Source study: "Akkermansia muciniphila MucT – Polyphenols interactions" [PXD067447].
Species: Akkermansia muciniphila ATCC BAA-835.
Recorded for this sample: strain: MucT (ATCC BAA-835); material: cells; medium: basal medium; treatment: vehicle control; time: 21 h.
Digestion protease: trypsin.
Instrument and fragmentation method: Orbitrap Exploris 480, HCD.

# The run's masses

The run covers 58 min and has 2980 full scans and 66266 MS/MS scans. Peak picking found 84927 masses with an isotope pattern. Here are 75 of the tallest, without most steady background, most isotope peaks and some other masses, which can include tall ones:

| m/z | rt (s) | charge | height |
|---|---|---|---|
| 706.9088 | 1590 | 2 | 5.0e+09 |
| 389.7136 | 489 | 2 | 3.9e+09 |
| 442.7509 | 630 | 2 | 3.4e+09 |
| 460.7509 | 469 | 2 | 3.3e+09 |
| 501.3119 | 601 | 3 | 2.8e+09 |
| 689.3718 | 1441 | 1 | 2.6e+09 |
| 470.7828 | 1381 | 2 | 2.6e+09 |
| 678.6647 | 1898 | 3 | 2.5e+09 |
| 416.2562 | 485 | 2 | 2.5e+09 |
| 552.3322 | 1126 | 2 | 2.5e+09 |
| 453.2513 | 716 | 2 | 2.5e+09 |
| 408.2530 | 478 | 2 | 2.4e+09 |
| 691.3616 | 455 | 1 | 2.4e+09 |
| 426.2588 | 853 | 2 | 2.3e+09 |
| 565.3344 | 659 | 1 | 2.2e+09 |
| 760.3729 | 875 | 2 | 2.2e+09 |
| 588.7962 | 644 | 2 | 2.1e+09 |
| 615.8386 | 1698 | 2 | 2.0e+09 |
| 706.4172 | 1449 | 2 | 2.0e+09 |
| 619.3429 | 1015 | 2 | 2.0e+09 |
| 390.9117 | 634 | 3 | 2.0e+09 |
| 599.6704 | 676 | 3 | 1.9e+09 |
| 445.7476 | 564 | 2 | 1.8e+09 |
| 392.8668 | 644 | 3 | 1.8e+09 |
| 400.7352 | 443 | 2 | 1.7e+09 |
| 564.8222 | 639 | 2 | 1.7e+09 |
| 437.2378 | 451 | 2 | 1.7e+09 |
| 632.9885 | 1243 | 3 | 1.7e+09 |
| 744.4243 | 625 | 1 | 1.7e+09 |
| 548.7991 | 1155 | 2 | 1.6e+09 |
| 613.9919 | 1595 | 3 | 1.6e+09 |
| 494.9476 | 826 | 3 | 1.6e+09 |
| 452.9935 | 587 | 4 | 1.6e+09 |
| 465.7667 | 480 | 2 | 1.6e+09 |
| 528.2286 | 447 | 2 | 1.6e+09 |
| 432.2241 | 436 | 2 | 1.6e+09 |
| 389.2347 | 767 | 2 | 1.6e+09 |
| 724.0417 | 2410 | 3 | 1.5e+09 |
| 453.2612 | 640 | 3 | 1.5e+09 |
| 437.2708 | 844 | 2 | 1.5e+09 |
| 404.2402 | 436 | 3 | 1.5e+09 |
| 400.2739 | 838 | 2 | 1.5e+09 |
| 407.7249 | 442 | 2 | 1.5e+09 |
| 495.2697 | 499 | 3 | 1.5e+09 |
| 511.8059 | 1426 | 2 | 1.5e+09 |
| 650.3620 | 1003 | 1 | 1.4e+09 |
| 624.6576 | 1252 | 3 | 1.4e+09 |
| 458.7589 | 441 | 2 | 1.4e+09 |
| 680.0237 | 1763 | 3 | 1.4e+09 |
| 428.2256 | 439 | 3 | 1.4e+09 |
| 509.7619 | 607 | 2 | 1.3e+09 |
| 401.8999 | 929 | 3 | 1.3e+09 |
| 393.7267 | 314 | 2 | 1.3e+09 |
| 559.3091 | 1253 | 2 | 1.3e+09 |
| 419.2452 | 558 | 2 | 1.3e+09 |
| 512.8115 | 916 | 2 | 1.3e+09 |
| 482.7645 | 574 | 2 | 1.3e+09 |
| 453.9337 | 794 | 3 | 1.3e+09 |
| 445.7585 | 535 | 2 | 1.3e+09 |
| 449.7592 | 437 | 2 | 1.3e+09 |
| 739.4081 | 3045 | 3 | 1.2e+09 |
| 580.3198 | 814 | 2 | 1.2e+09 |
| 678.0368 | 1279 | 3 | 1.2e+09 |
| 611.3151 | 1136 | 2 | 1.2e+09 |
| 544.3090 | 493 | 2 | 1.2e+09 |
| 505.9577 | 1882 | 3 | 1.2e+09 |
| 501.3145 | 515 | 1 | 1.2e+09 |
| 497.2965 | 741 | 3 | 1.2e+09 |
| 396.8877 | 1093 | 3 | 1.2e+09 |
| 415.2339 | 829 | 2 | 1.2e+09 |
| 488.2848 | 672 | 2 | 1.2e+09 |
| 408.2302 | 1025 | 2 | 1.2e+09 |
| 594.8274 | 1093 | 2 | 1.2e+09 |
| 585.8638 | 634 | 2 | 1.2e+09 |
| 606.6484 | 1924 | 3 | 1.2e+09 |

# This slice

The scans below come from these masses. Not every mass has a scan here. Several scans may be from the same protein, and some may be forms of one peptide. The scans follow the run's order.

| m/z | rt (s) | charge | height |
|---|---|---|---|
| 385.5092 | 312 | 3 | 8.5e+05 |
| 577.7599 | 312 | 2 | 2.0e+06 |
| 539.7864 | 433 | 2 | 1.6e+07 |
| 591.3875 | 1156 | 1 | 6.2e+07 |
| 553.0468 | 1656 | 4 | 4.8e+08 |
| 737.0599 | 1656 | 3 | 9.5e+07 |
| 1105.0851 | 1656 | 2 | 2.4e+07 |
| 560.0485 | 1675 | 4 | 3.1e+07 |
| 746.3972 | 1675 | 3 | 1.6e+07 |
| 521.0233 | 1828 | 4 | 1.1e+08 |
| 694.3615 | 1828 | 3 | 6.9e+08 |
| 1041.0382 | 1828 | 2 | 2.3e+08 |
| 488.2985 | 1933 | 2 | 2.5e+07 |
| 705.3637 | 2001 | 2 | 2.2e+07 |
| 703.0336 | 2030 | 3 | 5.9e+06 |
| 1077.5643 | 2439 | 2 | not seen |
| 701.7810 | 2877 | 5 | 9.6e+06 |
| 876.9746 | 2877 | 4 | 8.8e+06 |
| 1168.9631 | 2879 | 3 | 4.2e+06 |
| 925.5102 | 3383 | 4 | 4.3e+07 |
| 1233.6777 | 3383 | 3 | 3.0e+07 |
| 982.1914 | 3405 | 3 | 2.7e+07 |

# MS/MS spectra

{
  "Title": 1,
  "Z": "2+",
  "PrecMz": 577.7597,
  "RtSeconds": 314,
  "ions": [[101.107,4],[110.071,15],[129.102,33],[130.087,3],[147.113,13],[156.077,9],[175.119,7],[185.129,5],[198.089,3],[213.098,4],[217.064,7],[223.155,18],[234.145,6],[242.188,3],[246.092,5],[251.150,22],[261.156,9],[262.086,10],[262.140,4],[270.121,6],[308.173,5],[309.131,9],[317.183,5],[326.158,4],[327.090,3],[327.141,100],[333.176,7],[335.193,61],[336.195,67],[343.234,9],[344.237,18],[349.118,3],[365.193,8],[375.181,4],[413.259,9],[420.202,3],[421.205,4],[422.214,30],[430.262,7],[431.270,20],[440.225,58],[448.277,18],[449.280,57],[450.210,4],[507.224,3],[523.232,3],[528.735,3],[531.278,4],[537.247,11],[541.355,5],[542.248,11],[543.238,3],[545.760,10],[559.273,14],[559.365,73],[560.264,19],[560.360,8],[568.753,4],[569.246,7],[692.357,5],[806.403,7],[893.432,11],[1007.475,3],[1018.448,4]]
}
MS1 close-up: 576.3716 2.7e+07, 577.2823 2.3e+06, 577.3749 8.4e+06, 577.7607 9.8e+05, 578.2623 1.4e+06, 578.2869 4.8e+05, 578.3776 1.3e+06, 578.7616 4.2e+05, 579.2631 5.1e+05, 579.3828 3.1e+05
Possible peptides: {"M(ox)NSNDSTKNK": "very likely, 90%"}
Source protein: Transposase IS3/IS911 family protein (Amuc_0127, B2ULS7)
Fragment matches: y1 (147.11), y2 (261.16), y6 (692.36), y7 (806.40), y8 (893.43), y9 (1007.48), b2 (262.09), b3 (349.12), y1-H2O (129.10), y1-NH3 (130.09), b2-CH4SO (198.09), p-CH4SO++ (545.76), p-H2O++ (568.75), p-NH3++ (569.25), immonium K (101.11)

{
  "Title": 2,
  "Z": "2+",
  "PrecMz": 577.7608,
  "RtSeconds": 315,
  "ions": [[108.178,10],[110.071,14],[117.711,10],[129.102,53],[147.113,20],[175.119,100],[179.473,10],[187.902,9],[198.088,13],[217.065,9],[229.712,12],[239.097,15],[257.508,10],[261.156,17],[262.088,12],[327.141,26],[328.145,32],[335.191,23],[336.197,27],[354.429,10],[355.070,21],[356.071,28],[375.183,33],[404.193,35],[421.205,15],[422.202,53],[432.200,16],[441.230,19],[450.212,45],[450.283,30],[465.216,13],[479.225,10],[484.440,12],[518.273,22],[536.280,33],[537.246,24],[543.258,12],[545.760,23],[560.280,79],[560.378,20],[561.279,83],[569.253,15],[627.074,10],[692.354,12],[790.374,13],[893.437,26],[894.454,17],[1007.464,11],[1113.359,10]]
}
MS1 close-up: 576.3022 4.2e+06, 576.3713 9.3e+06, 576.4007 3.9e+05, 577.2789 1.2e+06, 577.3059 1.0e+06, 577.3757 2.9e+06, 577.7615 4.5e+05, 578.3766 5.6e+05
The same precursor as scan 1 and at about the same time. Recurring here: that scan's b2, y1, y2, y6, y8 and y9.
Possible peptides: {"M(ox)NSNDSTKNK": "very likely, 90%"}
Source protein: Transposase IS3/IS911 family protein (Amuc_0127, B2ULS7)
Fragment matches: y1 (147.11), y2 (261.16), y6 (692.35), y8 (893.44), y9 (1007.46), b2 (262.09), y1-H2O (129.10), b2-CH4SO (198.09), p-CH4SO++ (545.76), p-NH3++ (569.25)

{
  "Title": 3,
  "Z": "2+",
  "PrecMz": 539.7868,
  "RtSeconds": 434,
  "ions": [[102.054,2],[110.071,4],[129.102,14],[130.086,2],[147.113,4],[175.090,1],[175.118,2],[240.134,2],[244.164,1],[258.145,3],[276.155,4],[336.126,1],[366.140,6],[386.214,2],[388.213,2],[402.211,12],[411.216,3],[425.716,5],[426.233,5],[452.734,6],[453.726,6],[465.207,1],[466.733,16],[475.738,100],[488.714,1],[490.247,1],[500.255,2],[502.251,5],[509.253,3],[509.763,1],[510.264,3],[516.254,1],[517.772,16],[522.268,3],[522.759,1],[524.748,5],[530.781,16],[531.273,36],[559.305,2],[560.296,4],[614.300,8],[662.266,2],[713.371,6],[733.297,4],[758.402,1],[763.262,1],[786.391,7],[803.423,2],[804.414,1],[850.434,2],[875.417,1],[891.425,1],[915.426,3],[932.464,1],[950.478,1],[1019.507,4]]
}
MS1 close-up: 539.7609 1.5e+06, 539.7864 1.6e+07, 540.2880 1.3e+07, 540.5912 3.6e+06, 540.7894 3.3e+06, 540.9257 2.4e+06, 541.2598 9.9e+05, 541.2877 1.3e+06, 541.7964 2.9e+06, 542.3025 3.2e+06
Possible peptides: {"RRYTPEEK": "very likely, 90%"}
Source protein: Transposase IS3/IS911 family protein (Amuc_0127, B2ULS7)
Fragment matches: y1 (147.11), y2 (276.16), y4 (502.25), b6 (803.42), b6++ (402.21), b7 (932.46), b7++ (466.73), y1-H2O (129.10), y1-NH3 (130.09), y2-H2O (258.15), y7-H2O++ (452.73), b4-H2O (559.31), b4-NH3 (560.30), b6-NH3 (786.39), b7-NH3 (915.43), p-H2O++ (530.78), p-NH3++ (531.27), immonium E (102.05)

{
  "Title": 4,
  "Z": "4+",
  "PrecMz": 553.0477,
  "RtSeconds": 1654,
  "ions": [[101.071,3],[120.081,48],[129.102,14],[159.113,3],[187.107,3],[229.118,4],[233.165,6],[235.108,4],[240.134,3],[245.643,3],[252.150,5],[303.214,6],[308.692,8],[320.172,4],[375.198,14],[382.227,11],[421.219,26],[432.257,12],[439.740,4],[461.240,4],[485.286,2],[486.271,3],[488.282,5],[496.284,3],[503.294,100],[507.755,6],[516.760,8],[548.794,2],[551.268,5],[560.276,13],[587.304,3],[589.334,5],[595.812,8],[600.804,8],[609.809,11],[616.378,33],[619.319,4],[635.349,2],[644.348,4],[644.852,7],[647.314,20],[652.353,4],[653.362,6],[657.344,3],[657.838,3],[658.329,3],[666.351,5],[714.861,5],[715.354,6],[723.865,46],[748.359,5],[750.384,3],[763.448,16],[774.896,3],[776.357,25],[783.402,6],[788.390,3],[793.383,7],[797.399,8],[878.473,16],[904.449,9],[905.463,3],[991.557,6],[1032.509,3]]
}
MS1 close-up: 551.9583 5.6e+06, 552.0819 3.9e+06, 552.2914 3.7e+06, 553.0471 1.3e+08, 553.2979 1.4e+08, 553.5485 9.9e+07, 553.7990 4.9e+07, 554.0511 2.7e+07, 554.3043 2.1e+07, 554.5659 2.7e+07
Possible peptides: {"RYTPEEKQSVLDFIAERK": "near certain, 99%"}
Source protein: Transposase IS3/IS911 family protein (Amuc_0127, B2ULS7)
Fragment matches: y2 (303.21), y3 (432.26), y4 (503.29), y4++ (252.15), y5 (616.38), y5++ (308.69), y6 (763.45), y6++ (382.23), y7 (878.47), y7++ (439.74), y8 (991.56), y8++ (496.28), y10++ (589.33), y11++ (653.36), b2 (320.17), b3 (421.22), b5 (647.31), b6 (776.36), b7 (904.45), b8 (1032.51), b8++ (516.76), b9++ (560.28), b10++ (609.81), b11++ (666.35), b12++ (723.87), b13++ (797.40), y1-H2O (129.10), y4-H2O (485.29), y4-NH3 (486.27), y11-NH3++ (644.85), b8-H2O++ (507.76), b9-H2O++ (551.27), b10-H2O++ (600.80), b11-H2O++ (657.34), b11-NH3++ (657.84), b12-H2O++ (714.86), b12-NH3++ (715.35), b13-H2O++ (788.39), a5 (619.32), a6 (748.36), p-NH3++++ (548.79), int(SV-CO) (159.11), int(SV) (187.11), int(LD) (229.12), int(FIAE) (461.24), immonium Q (101.07), immonium F (120.08)

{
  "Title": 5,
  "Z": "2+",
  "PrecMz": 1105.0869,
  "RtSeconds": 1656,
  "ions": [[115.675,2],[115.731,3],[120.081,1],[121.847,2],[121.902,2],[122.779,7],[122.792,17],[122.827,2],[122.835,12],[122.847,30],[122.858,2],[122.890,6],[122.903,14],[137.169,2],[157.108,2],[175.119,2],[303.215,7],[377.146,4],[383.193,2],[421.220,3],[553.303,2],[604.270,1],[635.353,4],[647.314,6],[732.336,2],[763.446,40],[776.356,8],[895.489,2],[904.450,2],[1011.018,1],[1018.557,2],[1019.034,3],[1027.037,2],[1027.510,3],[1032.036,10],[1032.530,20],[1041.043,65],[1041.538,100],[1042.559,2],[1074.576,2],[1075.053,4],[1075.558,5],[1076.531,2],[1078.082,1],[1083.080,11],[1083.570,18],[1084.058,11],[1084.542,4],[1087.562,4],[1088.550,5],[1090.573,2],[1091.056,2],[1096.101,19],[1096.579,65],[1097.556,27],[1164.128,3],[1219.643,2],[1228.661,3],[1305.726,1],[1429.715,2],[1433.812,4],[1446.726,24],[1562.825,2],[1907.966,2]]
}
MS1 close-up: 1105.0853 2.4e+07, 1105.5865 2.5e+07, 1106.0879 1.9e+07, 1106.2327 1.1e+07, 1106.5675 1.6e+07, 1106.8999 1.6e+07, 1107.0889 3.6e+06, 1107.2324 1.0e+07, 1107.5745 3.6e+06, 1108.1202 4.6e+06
Same neutral mass as scan 4, in a different charge state and at about the same time. Recurring here: that scan's b3, b5, b6, b7, y2 and y6.
Possible peptides: {"RYTPEEKQSVLDFIAERK": "near certain, 99%"}
Source protein: Transposase IS3/IS911 family protein (Amuc_0127, B2ULS7)
Fragment matches: y2 (303.22), y6 (763.45), y11 (1305.73), y12 (1433.81), y17++ (1027.04), b3 (421.22), b5 (647.31), b6 (776.36), b7 (904.45), b12 (1446.73), b17++ (1032.04), b12-NH3 (1429.72), p-NH3++ (1096.58), immonium F (120.08), b17++ isotope (1032.53)

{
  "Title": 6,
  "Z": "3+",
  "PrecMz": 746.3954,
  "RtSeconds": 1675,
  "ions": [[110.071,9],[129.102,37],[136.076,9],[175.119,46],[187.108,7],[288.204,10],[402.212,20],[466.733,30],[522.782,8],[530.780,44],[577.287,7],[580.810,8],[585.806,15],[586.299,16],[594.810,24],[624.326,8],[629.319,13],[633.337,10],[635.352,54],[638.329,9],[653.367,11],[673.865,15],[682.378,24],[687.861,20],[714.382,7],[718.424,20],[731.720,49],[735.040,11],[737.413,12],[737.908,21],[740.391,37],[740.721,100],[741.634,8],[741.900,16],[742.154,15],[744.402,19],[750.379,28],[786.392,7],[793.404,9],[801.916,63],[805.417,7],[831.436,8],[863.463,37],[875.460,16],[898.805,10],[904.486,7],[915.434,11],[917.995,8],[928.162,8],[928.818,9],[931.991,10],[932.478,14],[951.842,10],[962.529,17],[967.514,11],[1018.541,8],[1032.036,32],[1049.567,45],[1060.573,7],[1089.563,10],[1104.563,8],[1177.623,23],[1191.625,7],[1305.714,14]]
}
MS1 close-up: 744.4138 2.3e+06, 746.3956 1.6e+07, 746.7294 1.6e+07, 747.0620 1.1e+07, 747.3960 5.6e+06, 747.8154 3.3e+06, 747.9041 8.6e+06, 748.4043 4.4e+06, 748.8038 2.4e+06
Against scan 3, the neutral mass is about 1158.61 Da heavier. The peaks in common include scan 3's b6++ and b7++. Shifted by that mass: scan 3's y1 to 1305.71 (y11 here).
Possible peptides: {"RRYTPEEKQSVLDFIAER": "near certain, 99%"}
Source protein: Transposase IS3/IS911 family protein (Amuc_0127, B2ULS7)
Fragment matches: y1 (175.12), y5 (635.35), y6 (750.38), y7 (863.46), y8 (962.53), y9 (1049.57), y10 (1177.62), y11 (1305.71), y11++ (653.37), b6++ (402.21), b7++ (466.73), b8++ (530.78), b9++ (594.81), b10++ (638.33), b11++ (687.86), b12++ (744.40), b13++ (801.92), b15++ (931.99), b16++ (967.51), b17++ (1032.04), b6-NH3 (786.39), b7-NH3 (915.43), b9-H2O++ (585.81), b9-NH3++ (586.30), b10-H2O++ (629.32), b13-NH3++ (793.40), p-H2O+++ (740.39), p-NH3+++ (740.72), int(SV) (187.11), immonium Y (136.08)

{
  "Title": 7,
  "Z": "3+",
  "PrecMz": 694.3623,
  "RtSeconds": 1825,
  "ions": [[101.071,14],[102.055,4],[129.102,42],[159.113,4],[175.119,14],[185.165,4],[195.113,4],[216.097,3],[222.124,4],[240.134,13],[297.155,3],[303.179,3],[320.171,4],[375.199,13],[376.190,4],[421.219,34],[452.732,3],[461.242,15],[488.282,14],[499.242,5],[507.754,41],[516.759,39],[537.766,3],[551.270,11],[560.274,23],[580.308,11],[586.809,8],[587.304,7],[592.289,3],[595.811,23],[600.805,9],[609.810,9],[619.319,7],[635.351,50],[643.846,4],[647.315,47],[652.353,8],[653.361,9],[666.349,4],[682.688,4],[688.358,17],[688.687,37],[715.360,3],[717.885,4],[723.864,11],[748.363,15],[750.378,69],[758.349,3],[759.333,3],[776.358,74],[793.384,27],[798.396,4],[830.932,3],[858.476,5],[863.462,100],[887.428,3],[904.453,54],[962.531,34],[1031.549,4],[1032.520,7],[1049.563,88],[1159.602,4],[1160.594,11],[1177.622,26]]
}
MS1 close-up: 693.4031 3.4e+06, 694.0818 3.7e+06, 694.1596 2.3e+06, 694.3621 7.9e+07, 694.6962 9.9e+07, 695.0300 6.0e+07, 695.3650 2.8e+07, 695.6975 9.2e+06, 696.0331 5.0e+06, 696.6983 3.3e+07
Relative to scan 5, this peptide measures about 128.09 Da lighter. The peaks in common include scan 5's b3, b5, b6 and b7. Moved by the same mass: that scan's y2 to 175.12 (y1 here), y6 to 635.35 (y5 here), y11 to 1177.62 (y10 here).
Possible peptides: {"RYTPEEKQSVLDFIAER": "near certain, 99%"}
Source protein: Transposase IS3/IS911 family protein (Amuc_0127, B2ULS7)
Fragment matches: y1 (175.12), y3 (375.20), y4 (488.28), y5 (635.35), y6 (750.38), y7 (863.46), y8 (962.53), y9 (1049.56), y10 (1177.62), y11++ (653.36), y12++ (717.89), y14++ (830.93), b2 (320.17), b3 (421.22), b5 (647.32), b6 (776.36), b7 (904.45), b7++ (452.73), b8 (1032.52), b8++ (516.76), b9++ (560.27), b10++ (609.81), b11++ (666.35), b12++ (723.86), y9-H2O (1031.55), y10-H2O (1159.60), y10-NH3 (1160.59), y10-H2O++ (580.31), b6-H2O (758.35), b6-NH3 (759.33), b7-NH3 (887.43), b8-H2O++ (507.75), b9-H2O++ (551.27), b10-H2O++ (600.81), a5 (619.32), a6 (748.36), p-H2O+++ (688.36), p-NH3+++ (688.69), int(QS) (216.10), int(LDF) (376.19), int(FIAE) (461.24), immonium Q (101.07), immonium E (102.06)

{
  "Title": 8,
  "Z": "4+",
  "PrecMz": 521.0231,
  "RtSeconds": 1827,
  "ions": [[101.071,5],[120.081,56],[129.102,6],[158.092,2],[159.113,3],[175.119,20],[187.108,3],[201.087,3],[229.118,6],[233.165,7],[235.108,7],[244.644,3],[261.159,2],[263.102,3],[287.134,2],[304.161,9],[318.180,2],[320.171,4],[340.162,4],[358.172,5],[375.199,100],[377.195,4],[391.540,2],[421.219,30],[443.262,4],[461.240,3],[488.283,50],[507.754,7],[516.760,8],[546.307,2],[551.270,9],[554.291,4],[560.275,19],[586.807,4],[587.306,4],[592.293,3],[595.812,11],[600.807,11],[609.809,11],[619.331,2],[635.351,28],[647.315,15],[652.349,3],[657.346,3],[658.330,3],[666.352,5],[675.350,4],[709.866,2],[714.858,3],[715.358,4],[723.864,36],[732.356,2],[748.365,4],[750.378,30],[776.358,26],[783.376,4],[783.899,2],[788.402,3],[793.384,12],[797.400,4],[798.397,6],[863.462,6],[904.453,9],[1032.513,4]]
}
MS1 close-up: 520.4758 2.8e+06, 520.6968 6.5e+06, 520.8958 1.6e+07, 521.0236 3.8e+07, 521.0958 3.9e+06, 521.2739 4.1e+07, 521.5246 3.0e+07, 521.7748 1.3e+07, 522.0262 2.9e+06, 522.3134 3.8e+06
Same neutral mass as scan 7, in a different charge state and at about the same time. Recurring here: scan 7's b11++, b12++, y1, y3, y4, y5, y6 and y7.
Possible peptides: {"RYTPEEKQSVLDFIAER": "near certain, 99%"}
Source protein: Transposase IS3/IS911 family protein (Amuc_0127, B2ULS7)
Fragment matches: y1 (175.12), y2 (304.16), y3 (375.20), y4 (488.28), y4++ (244.64), y5 (635.35), y5++ (318.18), y6 (750.38), y7 (863.46), y14+++ (554.29), b2 (320.17), b3 (421.22), b5 (647.32), b6 (776.36), b7 (904.45), b8 (1032.51), b8++ (516.76), b9++ (560.28), b10++ (609.81), b11++ (666.35), b12++ (723.86), b13++ (797.40), y1-NH3 (158.09), y2-NH3 (287.13), y3-NH3 (358.17), b8-H2O++ (507.75), b9-H2O++ (551.27), b10-H2O++ (600.81), b11-H2O++ (657.35), b12-H2O++ (714.86), b12-NH3++ (715.36), a6 (748.37), int(SV-CO) (159.11), int(SV) (187.11), int(AE) (201.09), int(LD) (229.12), int(FI-CO) (233.17), int(DF-CO) (235.11), int(FI) (261.16), int(DF) (263.10), int(KQSV) (443.26), int(FIAE) (461.24), immonium Q (101.07), immonium F (120.08)

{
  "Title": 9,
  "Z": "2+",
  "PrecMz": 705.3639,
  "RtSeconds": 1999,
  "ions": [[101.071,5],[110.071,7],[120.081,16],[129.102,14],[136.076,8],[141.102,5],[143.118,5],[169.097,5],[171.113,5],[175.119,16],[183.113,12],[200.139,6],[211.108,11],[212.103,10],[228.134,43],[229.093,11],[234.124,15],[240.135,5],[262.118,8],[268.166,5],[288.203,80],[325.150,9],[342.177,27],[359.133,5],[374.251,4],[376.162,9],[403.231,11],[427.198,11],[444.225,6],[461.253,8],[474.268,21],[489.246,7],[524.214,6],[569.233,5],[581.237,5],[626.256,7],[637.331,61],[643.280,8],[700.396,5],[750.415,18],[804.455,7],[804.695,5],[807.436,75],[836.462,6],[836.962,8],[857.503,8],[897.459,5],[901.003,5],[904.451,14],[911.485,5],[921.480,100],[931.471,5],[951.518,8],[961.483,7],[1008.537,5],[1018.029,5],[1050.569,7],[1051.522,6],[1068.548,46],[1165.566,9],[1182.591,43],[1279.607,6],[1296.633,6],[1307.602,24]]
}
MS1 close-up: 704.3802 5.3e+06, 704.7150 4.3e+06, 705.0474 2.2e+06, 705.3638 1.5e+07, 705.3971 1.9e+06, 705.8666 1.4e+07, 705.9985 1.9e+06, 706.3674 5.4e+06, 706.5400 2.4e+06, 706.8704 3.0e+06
Possible peptides: {"LNNFNGLYADLR": "near certain, 99%"}
Source protein: D-3-phosphoglycerate dehydrogenase (Amuc_0705, B2UQ07)
Fragment matches: y1 (175.12), y2 (288.20), y3 (403.23), y4 (474.27), y5 (637.33), y6 (750.42), y7 (807.44), y8 (921.48), y9 (1068.55), y10 (1182.59), y11 (1296.63), b2 (228.13), b3 (342.18), b4 (489.25), y8-NH3 (904.45), y9-NH3 (1051.52), y10-NH3 (1165.57), y11-NH3 (1279.61), b2-NH3 (211.11), b3-NH3 (325.15), b6-NH3 (643.28), a2 (200.14), a4 (461.25), int(GL-CO) (143.12), int(GL) (171.11), int(NN) (229.09), int(NF-CO) (234.12), int(NF) (262.12), int(NNF) (376.16), immonium F (120.08), immonium Y (136.08)

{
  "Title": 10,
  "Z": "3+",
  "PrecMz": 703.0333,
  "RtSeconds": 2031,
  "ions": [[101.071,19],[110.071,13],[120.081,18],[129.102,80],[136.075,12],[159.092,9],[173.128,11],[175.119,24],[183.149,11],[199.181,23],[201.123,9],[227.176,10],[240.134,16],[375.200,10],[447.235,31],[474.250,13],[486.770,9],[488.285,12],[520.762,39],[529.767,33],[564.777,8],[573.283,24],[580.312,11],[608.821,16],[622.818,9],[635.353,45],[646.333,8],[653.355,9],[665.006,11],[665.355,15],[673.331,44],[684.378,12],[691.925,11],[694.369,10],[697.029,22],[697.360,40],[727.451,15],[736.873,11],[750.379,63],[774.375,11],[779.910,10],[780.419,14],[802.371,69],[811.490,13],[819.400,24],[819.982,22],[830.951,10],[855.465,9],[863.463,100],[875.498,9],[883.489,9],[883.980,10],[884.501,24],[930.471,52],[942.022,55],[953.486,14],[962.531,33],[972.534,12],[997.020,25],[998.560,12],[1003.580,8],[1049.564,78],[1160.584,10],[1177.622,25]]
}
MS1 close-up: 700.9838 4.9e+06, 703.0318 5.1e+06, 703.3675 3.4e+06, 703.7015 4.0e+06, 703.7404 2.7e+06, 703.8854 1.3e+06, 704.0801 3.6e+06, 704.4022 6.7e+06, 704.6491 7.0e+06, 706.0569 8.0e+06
Compared with scan 7, this peptide measures about 26.01 Da heavier. The peaks in common include that scan's y3, y4, y5, y6, y7, y8, y9 and y10. Moved by the same mass, divided by the ion's charge: that scan's b3 to 447.24, b5 to 673.33, b6 to 802.37, b7 to 930.47, b8++ to 529.77.
Possible peptides: {"(+26)-RYTPEEKQSVLDFIAER": "likely, 80%", "none of these": "long shot, 20%"}
Source protein: Transposase IS3/IS911 family protein (Amuc_0127, B2ULS7), if the peptide is right
Fragment matches: y1 (175.12), y3 (375.20), y4 (488.29), y5 (635.35), y6 (750.38), y7 (863.46), y8 (962.53), y9 (1049.56), y10 (1177.62), b3 (447.24), b5 (673.33), b6 (802.37), b7 (930.47), b8++ (529.77), b9++ (573.28), b10++ (622.82), b12++ (736.87), y10-H2O++ (580.31), b8-H2O++ (520.76), a6 (774.38), p-H2O+++ (697.03), p-NH3+++ (697.36), immonium Q (101.07), immonium F (120.08), immonium Y (136.08)

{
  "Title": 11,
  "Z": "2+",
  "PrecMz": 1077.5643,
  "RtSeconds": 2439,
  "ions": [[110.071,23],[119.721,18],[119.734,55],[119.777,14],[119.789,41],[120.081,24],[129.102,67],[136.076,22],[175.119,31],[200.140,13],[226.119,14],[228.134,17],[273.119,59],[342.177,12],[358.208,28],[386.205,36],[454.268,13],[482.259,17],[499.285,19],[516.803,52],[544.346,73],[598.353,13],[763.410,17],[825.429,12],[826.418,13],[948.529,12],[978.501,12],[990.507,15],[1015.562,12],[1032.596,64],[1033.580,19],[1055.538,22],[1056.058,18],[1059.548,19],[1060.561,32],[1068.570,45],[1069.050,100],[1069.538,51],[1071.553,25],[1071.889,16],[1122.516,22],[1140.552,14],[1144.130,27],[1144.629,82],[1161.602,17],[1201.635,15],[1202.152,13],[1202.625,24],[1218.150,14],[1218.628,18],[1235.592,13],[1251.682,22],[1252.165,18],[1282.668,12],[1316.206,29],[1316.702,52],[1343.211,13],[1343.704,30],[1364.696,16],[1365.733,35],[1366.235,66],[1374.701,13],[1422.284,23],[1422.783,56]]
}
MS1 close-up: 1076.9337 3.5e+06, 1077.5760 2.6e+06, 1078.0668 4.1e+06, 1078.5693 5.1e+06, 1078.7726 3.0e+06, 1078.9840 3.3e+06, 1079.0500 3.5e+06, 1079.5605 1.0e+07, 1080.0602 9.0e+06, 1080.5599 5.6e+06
Against scan 9, this peptide measures about 744.40 Da heavier. Recurring here: scan 9's b2, b3 and y1. Shifted by that mass: that scan's y2 to 1032.60 (y9 here).
Possible peptides: {"LNNFNGLYADLRGTTLCLR": "very likely, 90%"}
Source protein: D-3-phosphoglycerate dehydrogenase (Amuc_0705, B2UQ07)
Fragment matches: y1 (175.12), y7 (763.41), y9 (1032.60), y9++ (516.80), b2 (228.13), b3 (342.18), b10 (1122.52), b11 (1235.59), b18++ (990.51), y9-NH3 (1015.56), y11-NH3 (1201.64), y12-NH3 (1364.70), b12-NH3 (1374.70), a2 (200.14), p-H2O++ (1068.57), p-NH3++ (1069.05), immonium F (120.08), immonium Y (136.08)
Probable co-eluting peptide: TGNILVEVDPKYFRPAEVEQLLGDPTKAK, 3+, precursor 1076.59. Ions: b3 (273.12), b4 (386.21), b5 (499.29), y5 (544.35), b6 (598.35)

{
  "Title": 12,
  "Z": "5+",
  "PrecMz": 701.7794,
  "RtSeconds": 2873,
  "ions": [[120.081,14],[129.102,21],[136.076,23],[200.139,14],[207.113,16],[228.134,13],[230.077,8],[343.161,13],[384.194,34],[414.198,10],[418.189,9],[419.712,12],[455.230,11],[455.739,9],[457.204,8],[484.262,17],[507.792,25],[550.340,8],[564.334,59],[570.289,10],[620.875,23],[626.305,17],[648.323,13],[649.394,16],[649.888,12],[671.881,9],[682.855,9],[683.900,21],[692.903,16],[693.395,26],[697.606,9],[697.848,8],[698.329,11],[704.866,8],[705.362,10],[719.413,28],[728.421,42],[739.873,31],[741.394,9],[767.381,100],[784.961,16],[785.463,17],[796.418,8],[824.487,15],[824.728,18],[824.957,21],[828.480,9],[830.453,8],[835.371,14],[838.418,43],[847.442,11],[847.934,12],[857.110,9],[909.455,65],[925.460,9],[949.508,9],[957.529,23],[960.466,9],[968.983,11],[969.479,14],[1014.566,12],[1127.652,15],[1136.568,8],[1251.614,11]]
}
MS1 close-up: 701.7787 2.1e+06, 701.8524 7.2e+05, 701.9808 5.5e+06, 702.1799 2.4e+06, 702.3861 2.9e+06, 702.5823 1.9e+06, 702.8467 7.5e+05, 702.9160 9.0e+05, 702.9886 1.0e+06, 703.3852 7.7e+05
Possible peptides: {"YKDRPGIIALIGSALSSNGINIDNIAAPADHATR": "near certain, 99%"}
Source protein: D-3-phosphoglycerate dehydrogenase (Amuc_0705, B2UQ07)
Fragment matches: y4 (484.26), y7 (767.38), y7++ (384.19), y8 (838.42), y8++ (419.71), y9 (909.46), y9++ (455.23), y11 (1136.57), y12 (1251.61), y12++ (626.31), y13++ (682.86), y14++ (739.87), y15++ (796.42), y18++ (925.46), y19++ (968.98), b7 (830.45), b9 (1014.57), b9++ (507.79), b10 (1127.65), b10++ (564.33), b11++ (620.88), b12++ (649.39), b13++ (692.90), b14++ (728.42), b15++ (784.96), b16++ (828.48), b19++ (957.53), y19-NH3++ (960.47), b13-H2O++ (683.90), b14-H2O++ (719.41), int(IN-CO) (200.14), int(IN) (228.13), int(DN) (230.08), int(NID) (343.16), int(DNIA) (414.20), int(NIDN) (457.20), immonium Y (136.08), b15++ isotope (785.46), y19++ isotope (969.48)

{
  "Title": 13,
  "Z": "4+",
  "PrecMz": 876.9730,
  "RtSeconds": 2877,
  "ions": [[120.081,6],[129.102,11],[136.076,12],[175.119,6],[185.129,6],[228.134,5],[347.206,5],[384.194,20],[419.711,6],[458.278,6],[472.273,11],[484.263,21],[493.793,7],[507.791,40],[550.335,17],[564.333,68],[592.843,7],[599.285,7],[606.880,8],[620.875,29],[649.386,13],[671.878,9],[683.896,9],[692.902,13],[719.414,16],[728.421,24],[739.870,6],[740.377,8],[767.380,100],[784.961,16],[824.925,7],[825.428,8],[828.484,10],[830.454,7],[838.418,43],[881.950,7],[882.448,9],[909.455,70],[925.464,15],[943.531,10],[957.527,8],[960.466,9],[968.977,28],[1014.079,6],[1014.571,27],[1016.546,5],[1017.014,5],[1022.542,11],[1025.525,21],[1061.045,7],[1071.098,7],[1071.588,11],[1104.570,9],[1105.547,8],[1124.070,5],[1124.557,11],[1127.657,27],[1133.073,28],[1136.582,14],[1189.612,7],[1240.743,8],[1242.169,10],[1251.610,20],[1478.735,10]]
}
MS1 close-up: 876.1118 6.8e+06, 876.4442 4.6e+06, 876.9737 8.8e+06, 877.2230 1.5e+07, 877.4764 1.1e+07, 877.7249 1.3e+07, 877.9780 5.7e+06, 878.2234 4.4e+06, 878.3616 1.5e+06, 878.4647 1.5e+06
Same neutral mass as scan 12, at another charge and at about the same time. Shared peaks include scan 12's y8, y8++, y9, y11, y12, y14++, y18++ and y19++.
Possible peptides: {"YKDRPGIIALIGSALSSNGINIDNIAAPADHATR": "near certain, 99%"}
Source protein: D-3-phosphoglycerate dehydrogenase (Amuc_0705, B2UQ07)
Fragment matches: y1 (175.12), y3 (347.21), y4 (484.26), y5 (599.29), y7 (767.38), y7++ (384.19), y8 (838.42), y8++ (419.71), y9 (909.46), y10 (1022.54), y11 (1136.58), y12 (1251.61), y14 (1478.74), y14++ (739.87), y16++ (824.93), y17++ (881.95), y18++ (925.46), y19++ (968.98), y20++ (1025.53), y21++ (1061.05), y23++ (1133.07), y24++ (1189.61), b7 (830.45), b8 (943.53), b8++ (472.27), b9 (1014.57), b9++ (507.79), b10 (1127.66), b10++ (564.33), b11 (1240.74), b11++ (620.88), b12++ (649.39), b13++ (692.90), b14++ (728.42), b15++ (784.96), b16++ (828.48), b19++ (957.53), b21++ (1071.10), b24++ (1242.17), y19-NH3++ (960.47), y20-NH3++ (1017.01), y23-H2O++ (1124.07), y23-NH3++ (1124.56), b13-H2O++ (683.90), b14-H2O++ (719.41), int(IA) (185.13), int(IN) (228.13), immonium Y (136.08), y14++ isotope (740.38), y16++ isotope (825.43), y17++ isotope (882.45)

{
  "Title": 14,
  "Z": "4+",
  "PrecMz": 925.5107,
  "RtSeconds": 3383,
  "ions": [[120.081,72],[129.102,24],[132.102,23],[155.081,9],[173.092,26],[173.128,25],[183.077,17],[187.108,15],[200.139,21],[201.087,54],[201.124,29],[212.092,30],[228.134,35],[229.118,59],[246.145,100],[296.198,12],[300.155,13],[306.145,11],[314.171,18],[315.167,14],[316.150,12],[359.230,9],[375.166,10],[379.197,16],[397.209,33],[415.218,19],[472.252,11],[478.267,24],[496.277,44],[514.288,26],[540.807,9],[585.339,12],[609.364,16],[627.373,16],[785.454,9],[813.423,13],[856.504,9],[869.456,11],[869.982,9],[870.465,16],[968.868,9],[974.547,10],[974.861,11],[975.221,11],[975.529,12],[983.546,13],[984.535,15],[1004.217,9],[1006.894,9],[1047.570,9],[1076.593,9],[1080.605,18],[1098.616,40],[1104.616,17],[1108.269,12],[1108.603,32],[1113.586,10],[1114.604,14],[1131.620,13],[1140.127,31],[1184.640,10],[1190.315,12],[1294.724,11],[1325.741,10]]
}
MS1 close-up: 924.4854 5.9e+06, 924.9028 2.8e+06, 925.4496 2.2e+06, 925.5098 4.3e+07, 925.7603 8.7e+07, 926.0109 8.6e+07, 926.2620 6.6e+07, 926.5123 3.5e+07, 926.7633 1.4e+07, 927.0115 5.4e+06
Possible peptides: {"EALTVIKTNQPVSDELLDKIAKEIDAISAFSLNL": "very likely, 90%"}
Source protein: D-3-phosphoglycerate dehydrogenase (Amuc_0705, B2UQ07)
Fragment matches: y1 (132.10), y2 (246.15), y3 (359.23), b2 (201.09), b3 (314.17), b4 (415.22), b5 (514.29), b6 (627.37), b10 (1098.62), b12 (1294.72), b15++ (813.42), b20++ (1104.62), b21++ (1140.13), b27+++ (983.55), y2-H2O (228.13), y2-NH3 (229.12), b2-H2O (183.08), b4-H2O (397.21), b5-H2O (496.28), b6-H2O (609.36), b10-H2O (1080.61), b10-H2O++ (540.81), b21-NH3++ (1131.62), a2 (173.09), int(TV-CO) (173.13), int(VS) (187.11), int(AK) (200.14), int(TV) (201.12), int(IDA) (300.16), int(SAF) (306.15), int(SLN) (315.17), int(KTNQ) (472.25), immonium F (120.08)

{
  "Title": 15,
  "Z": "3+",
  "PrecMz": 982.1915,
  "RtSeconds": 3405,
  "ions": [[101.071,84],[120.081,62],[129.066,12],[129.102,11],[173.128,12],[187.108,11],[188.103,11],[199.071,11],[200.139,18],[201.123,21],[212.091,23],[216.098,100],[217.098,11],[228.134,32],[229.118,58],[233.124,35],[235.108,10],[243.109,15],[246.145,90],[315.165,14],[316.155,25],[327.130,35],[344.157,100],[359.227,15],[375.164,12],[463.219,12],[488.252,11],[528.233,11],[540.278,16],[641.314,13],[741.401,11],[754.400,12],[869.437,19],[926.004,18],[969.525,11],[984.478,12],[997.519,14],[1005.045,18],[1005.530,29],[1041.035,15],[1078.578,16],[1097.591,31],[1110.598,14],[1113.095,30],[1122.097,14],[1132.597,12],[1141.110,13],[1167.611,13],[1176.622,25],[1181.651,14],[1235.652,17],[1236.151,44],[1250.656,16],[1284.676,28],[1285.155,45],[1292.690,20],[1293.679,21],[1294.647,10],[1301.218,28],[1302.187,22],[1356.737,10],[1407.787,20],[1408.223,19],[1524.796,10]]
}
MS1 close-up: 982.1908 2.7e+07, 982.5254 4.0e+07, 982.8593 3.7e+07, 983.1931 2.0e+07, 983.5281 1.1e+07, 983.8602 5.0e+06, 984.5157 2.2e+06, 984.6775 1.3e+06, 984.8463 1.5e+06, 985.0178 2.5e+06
Compared with scan 14, this peptide measures about 754.46 Da lighter. Recurring here: that scan's y2 and y3. Moved by the same mass: scan 14's b10 to 344.16 (b3 here).
Possible peptides: {"TNQPVSDELLDKIAKEIDAISAFSLNL": "near certain, 99%"}
Source protein: D-3-phosphoglycerate dehydrogenase (Amuc_0705, B2UQ07)
Fragment matches: y2 (246.15), y3 (359.23), y12 (1292.69), y24++ (1301.22), b2 (216.10), b3 (344.16), b5 (540.28), b9 (984.48), b14 (1524.80), b18++ (1005.53), b19++ (1041.04), b20++ (1097.59), b21++ (1141.11), b22++ (1176.62), b24++ (1293.68), y2-H2O (228.13), y2-NH3 (229.12), y25-NH3++ (1356.74), b2-NH3 (199.07), b3-NH3 (327.13), b14-NH3++ (754.40), b21-NH3++ (1132.60), b22-H2O++ (1167.61), b24-H2O++ (1284.68), b24-NH3++ (1285.16), a2 (188.10), int(IS-CO) (173.13), int(VS) (187.11), int(AK) (200.14), int(IS) (201.12), int(FS-H2O) (217.10), int(FS) (235.11), int(NQ) (243.11), int(SLN) (315.17), int(PVSDE) (528.23), int(PVSDEL) (641.31), immonium Q (101.07), immonium F (120.08)

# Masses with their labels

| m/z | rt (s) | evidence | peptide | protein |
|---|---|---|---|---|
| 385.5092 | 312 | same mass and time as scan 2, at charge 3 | M(ox)NSNDSTKNK | Transposase IS3/IS911 family protein (B2ULS7) |
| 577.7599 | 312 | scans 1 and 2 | M(ox)NSNDSTKNK | Transposase IS3/IS911 family protein (B2ULS7) |
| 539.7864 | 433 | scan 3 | RRYTPEEK | Transposase IS3/IS911 family protein (B2ULS7) |
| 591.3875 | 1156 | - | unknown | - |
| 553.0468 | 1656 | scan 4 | RYTPEEKQSVLDFIAERK | Transposase IS3/IS911 family protein (B2ULS7) |
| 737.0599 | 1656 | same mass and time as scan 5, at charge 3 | RYTPEEKQSVLDFIAERK | Transposase IS3/IS911 family protein (B2ULS7) |
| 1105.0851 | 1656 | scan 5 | RYTPEEKQSVLDFIAERK | Transposase IS3/IS911 family protein (B2ULS7) |
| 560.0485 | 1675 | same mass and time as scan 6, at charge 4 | RRYTPEEKQSVLDFIAER | Transposase IS3/IS911 family protein (B2ULS7) |
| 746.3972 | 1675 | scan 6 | RRYTPEEKQSVLDFIAER | Transposase IS3/IS911 family protein (B2ULS7) |
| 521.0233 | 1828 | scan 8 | RYTPEEKQSVLDFIAER | Transposase IS3/IS911 family protein (B2ULS7) |
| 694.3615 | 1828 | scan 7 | RYTPEEKQSVLDFIAER | Transposase IS3/IS911 family protein (B2ULS7) |
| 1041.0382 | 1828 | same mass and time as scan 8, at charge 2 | RYTPEEKQSVLDFIAER | Transposase IS3/IS911 family protein (B2ULS7) |
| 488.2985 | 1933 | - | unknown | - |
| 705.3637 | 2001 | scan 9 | LNNFNGLYADLR | D-3-phosphoglycerate dehydrogenase (B2UQ07) |
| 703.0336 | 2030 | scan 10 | (+26)-RYTPEEKQSVLDFIAER (uncertain) | Transposase IS3/IS911 family protein (B2ULS7), if the peptide is right |
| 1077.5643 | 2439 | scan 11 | LNNFNGLYADLRGTTLCLR | D-3-phosphoglycerate dehydrogenase (B2UQ07) |
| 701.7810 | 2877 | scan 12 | YKDRPGIIALIGSALSSNGINIDNIAAPADHATR | D-3-phosphoglycerate dehydrogenase (B2UQ07) |
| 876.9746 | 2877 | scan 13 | YKDRPGIIALIGSALSSNGINIDNIAAPADHATR | D-3-phosphoglycerate dehydrogenase (B2UQ07) |
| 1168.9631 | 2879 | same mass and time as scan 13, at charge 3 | YKDRPGIIALIGSALSSNGINIDNIAAPADHATR | D-3-phosphoglycerate dehydrogenase (B2UQ07) |
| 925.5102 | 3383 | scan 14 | EALTVIKTNQPVSDELLDKIAKEIDAISAFSLNL | D-3-phosphoglycerate dehydrogenase (B2UQ07) |
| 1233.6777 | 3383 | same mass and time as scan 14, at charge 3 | EALTVIKTNQPVSDELLDKIAKEIDAISAFSLNL | D-3-phosphoglycerate dehydrogenase (B2UQ07) |
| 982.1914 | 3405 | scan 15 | TNQPVSDELLDKIAKEIDAISAFSLNL | D-3-phosphoglycerate dehydrogenase (B2UQ07) |

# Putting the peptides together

- Scans 1, 2, 3, 4, 5, 6, 7 and 8: 5 peptides of Transposase IS3/IS911 family protein (Amuc_0127, B2ULS7). These scans cover residues 1-29 of its 126 residues. Scan 10 may belong here too.
- Scans 9, 11, 12, 13, 14 and 15: 5 peptides of D-3-phosphoglycerate dehydrogenase (Amuc_0705, B2UQ07). These scans cover residues 437-523 of its 523 residues.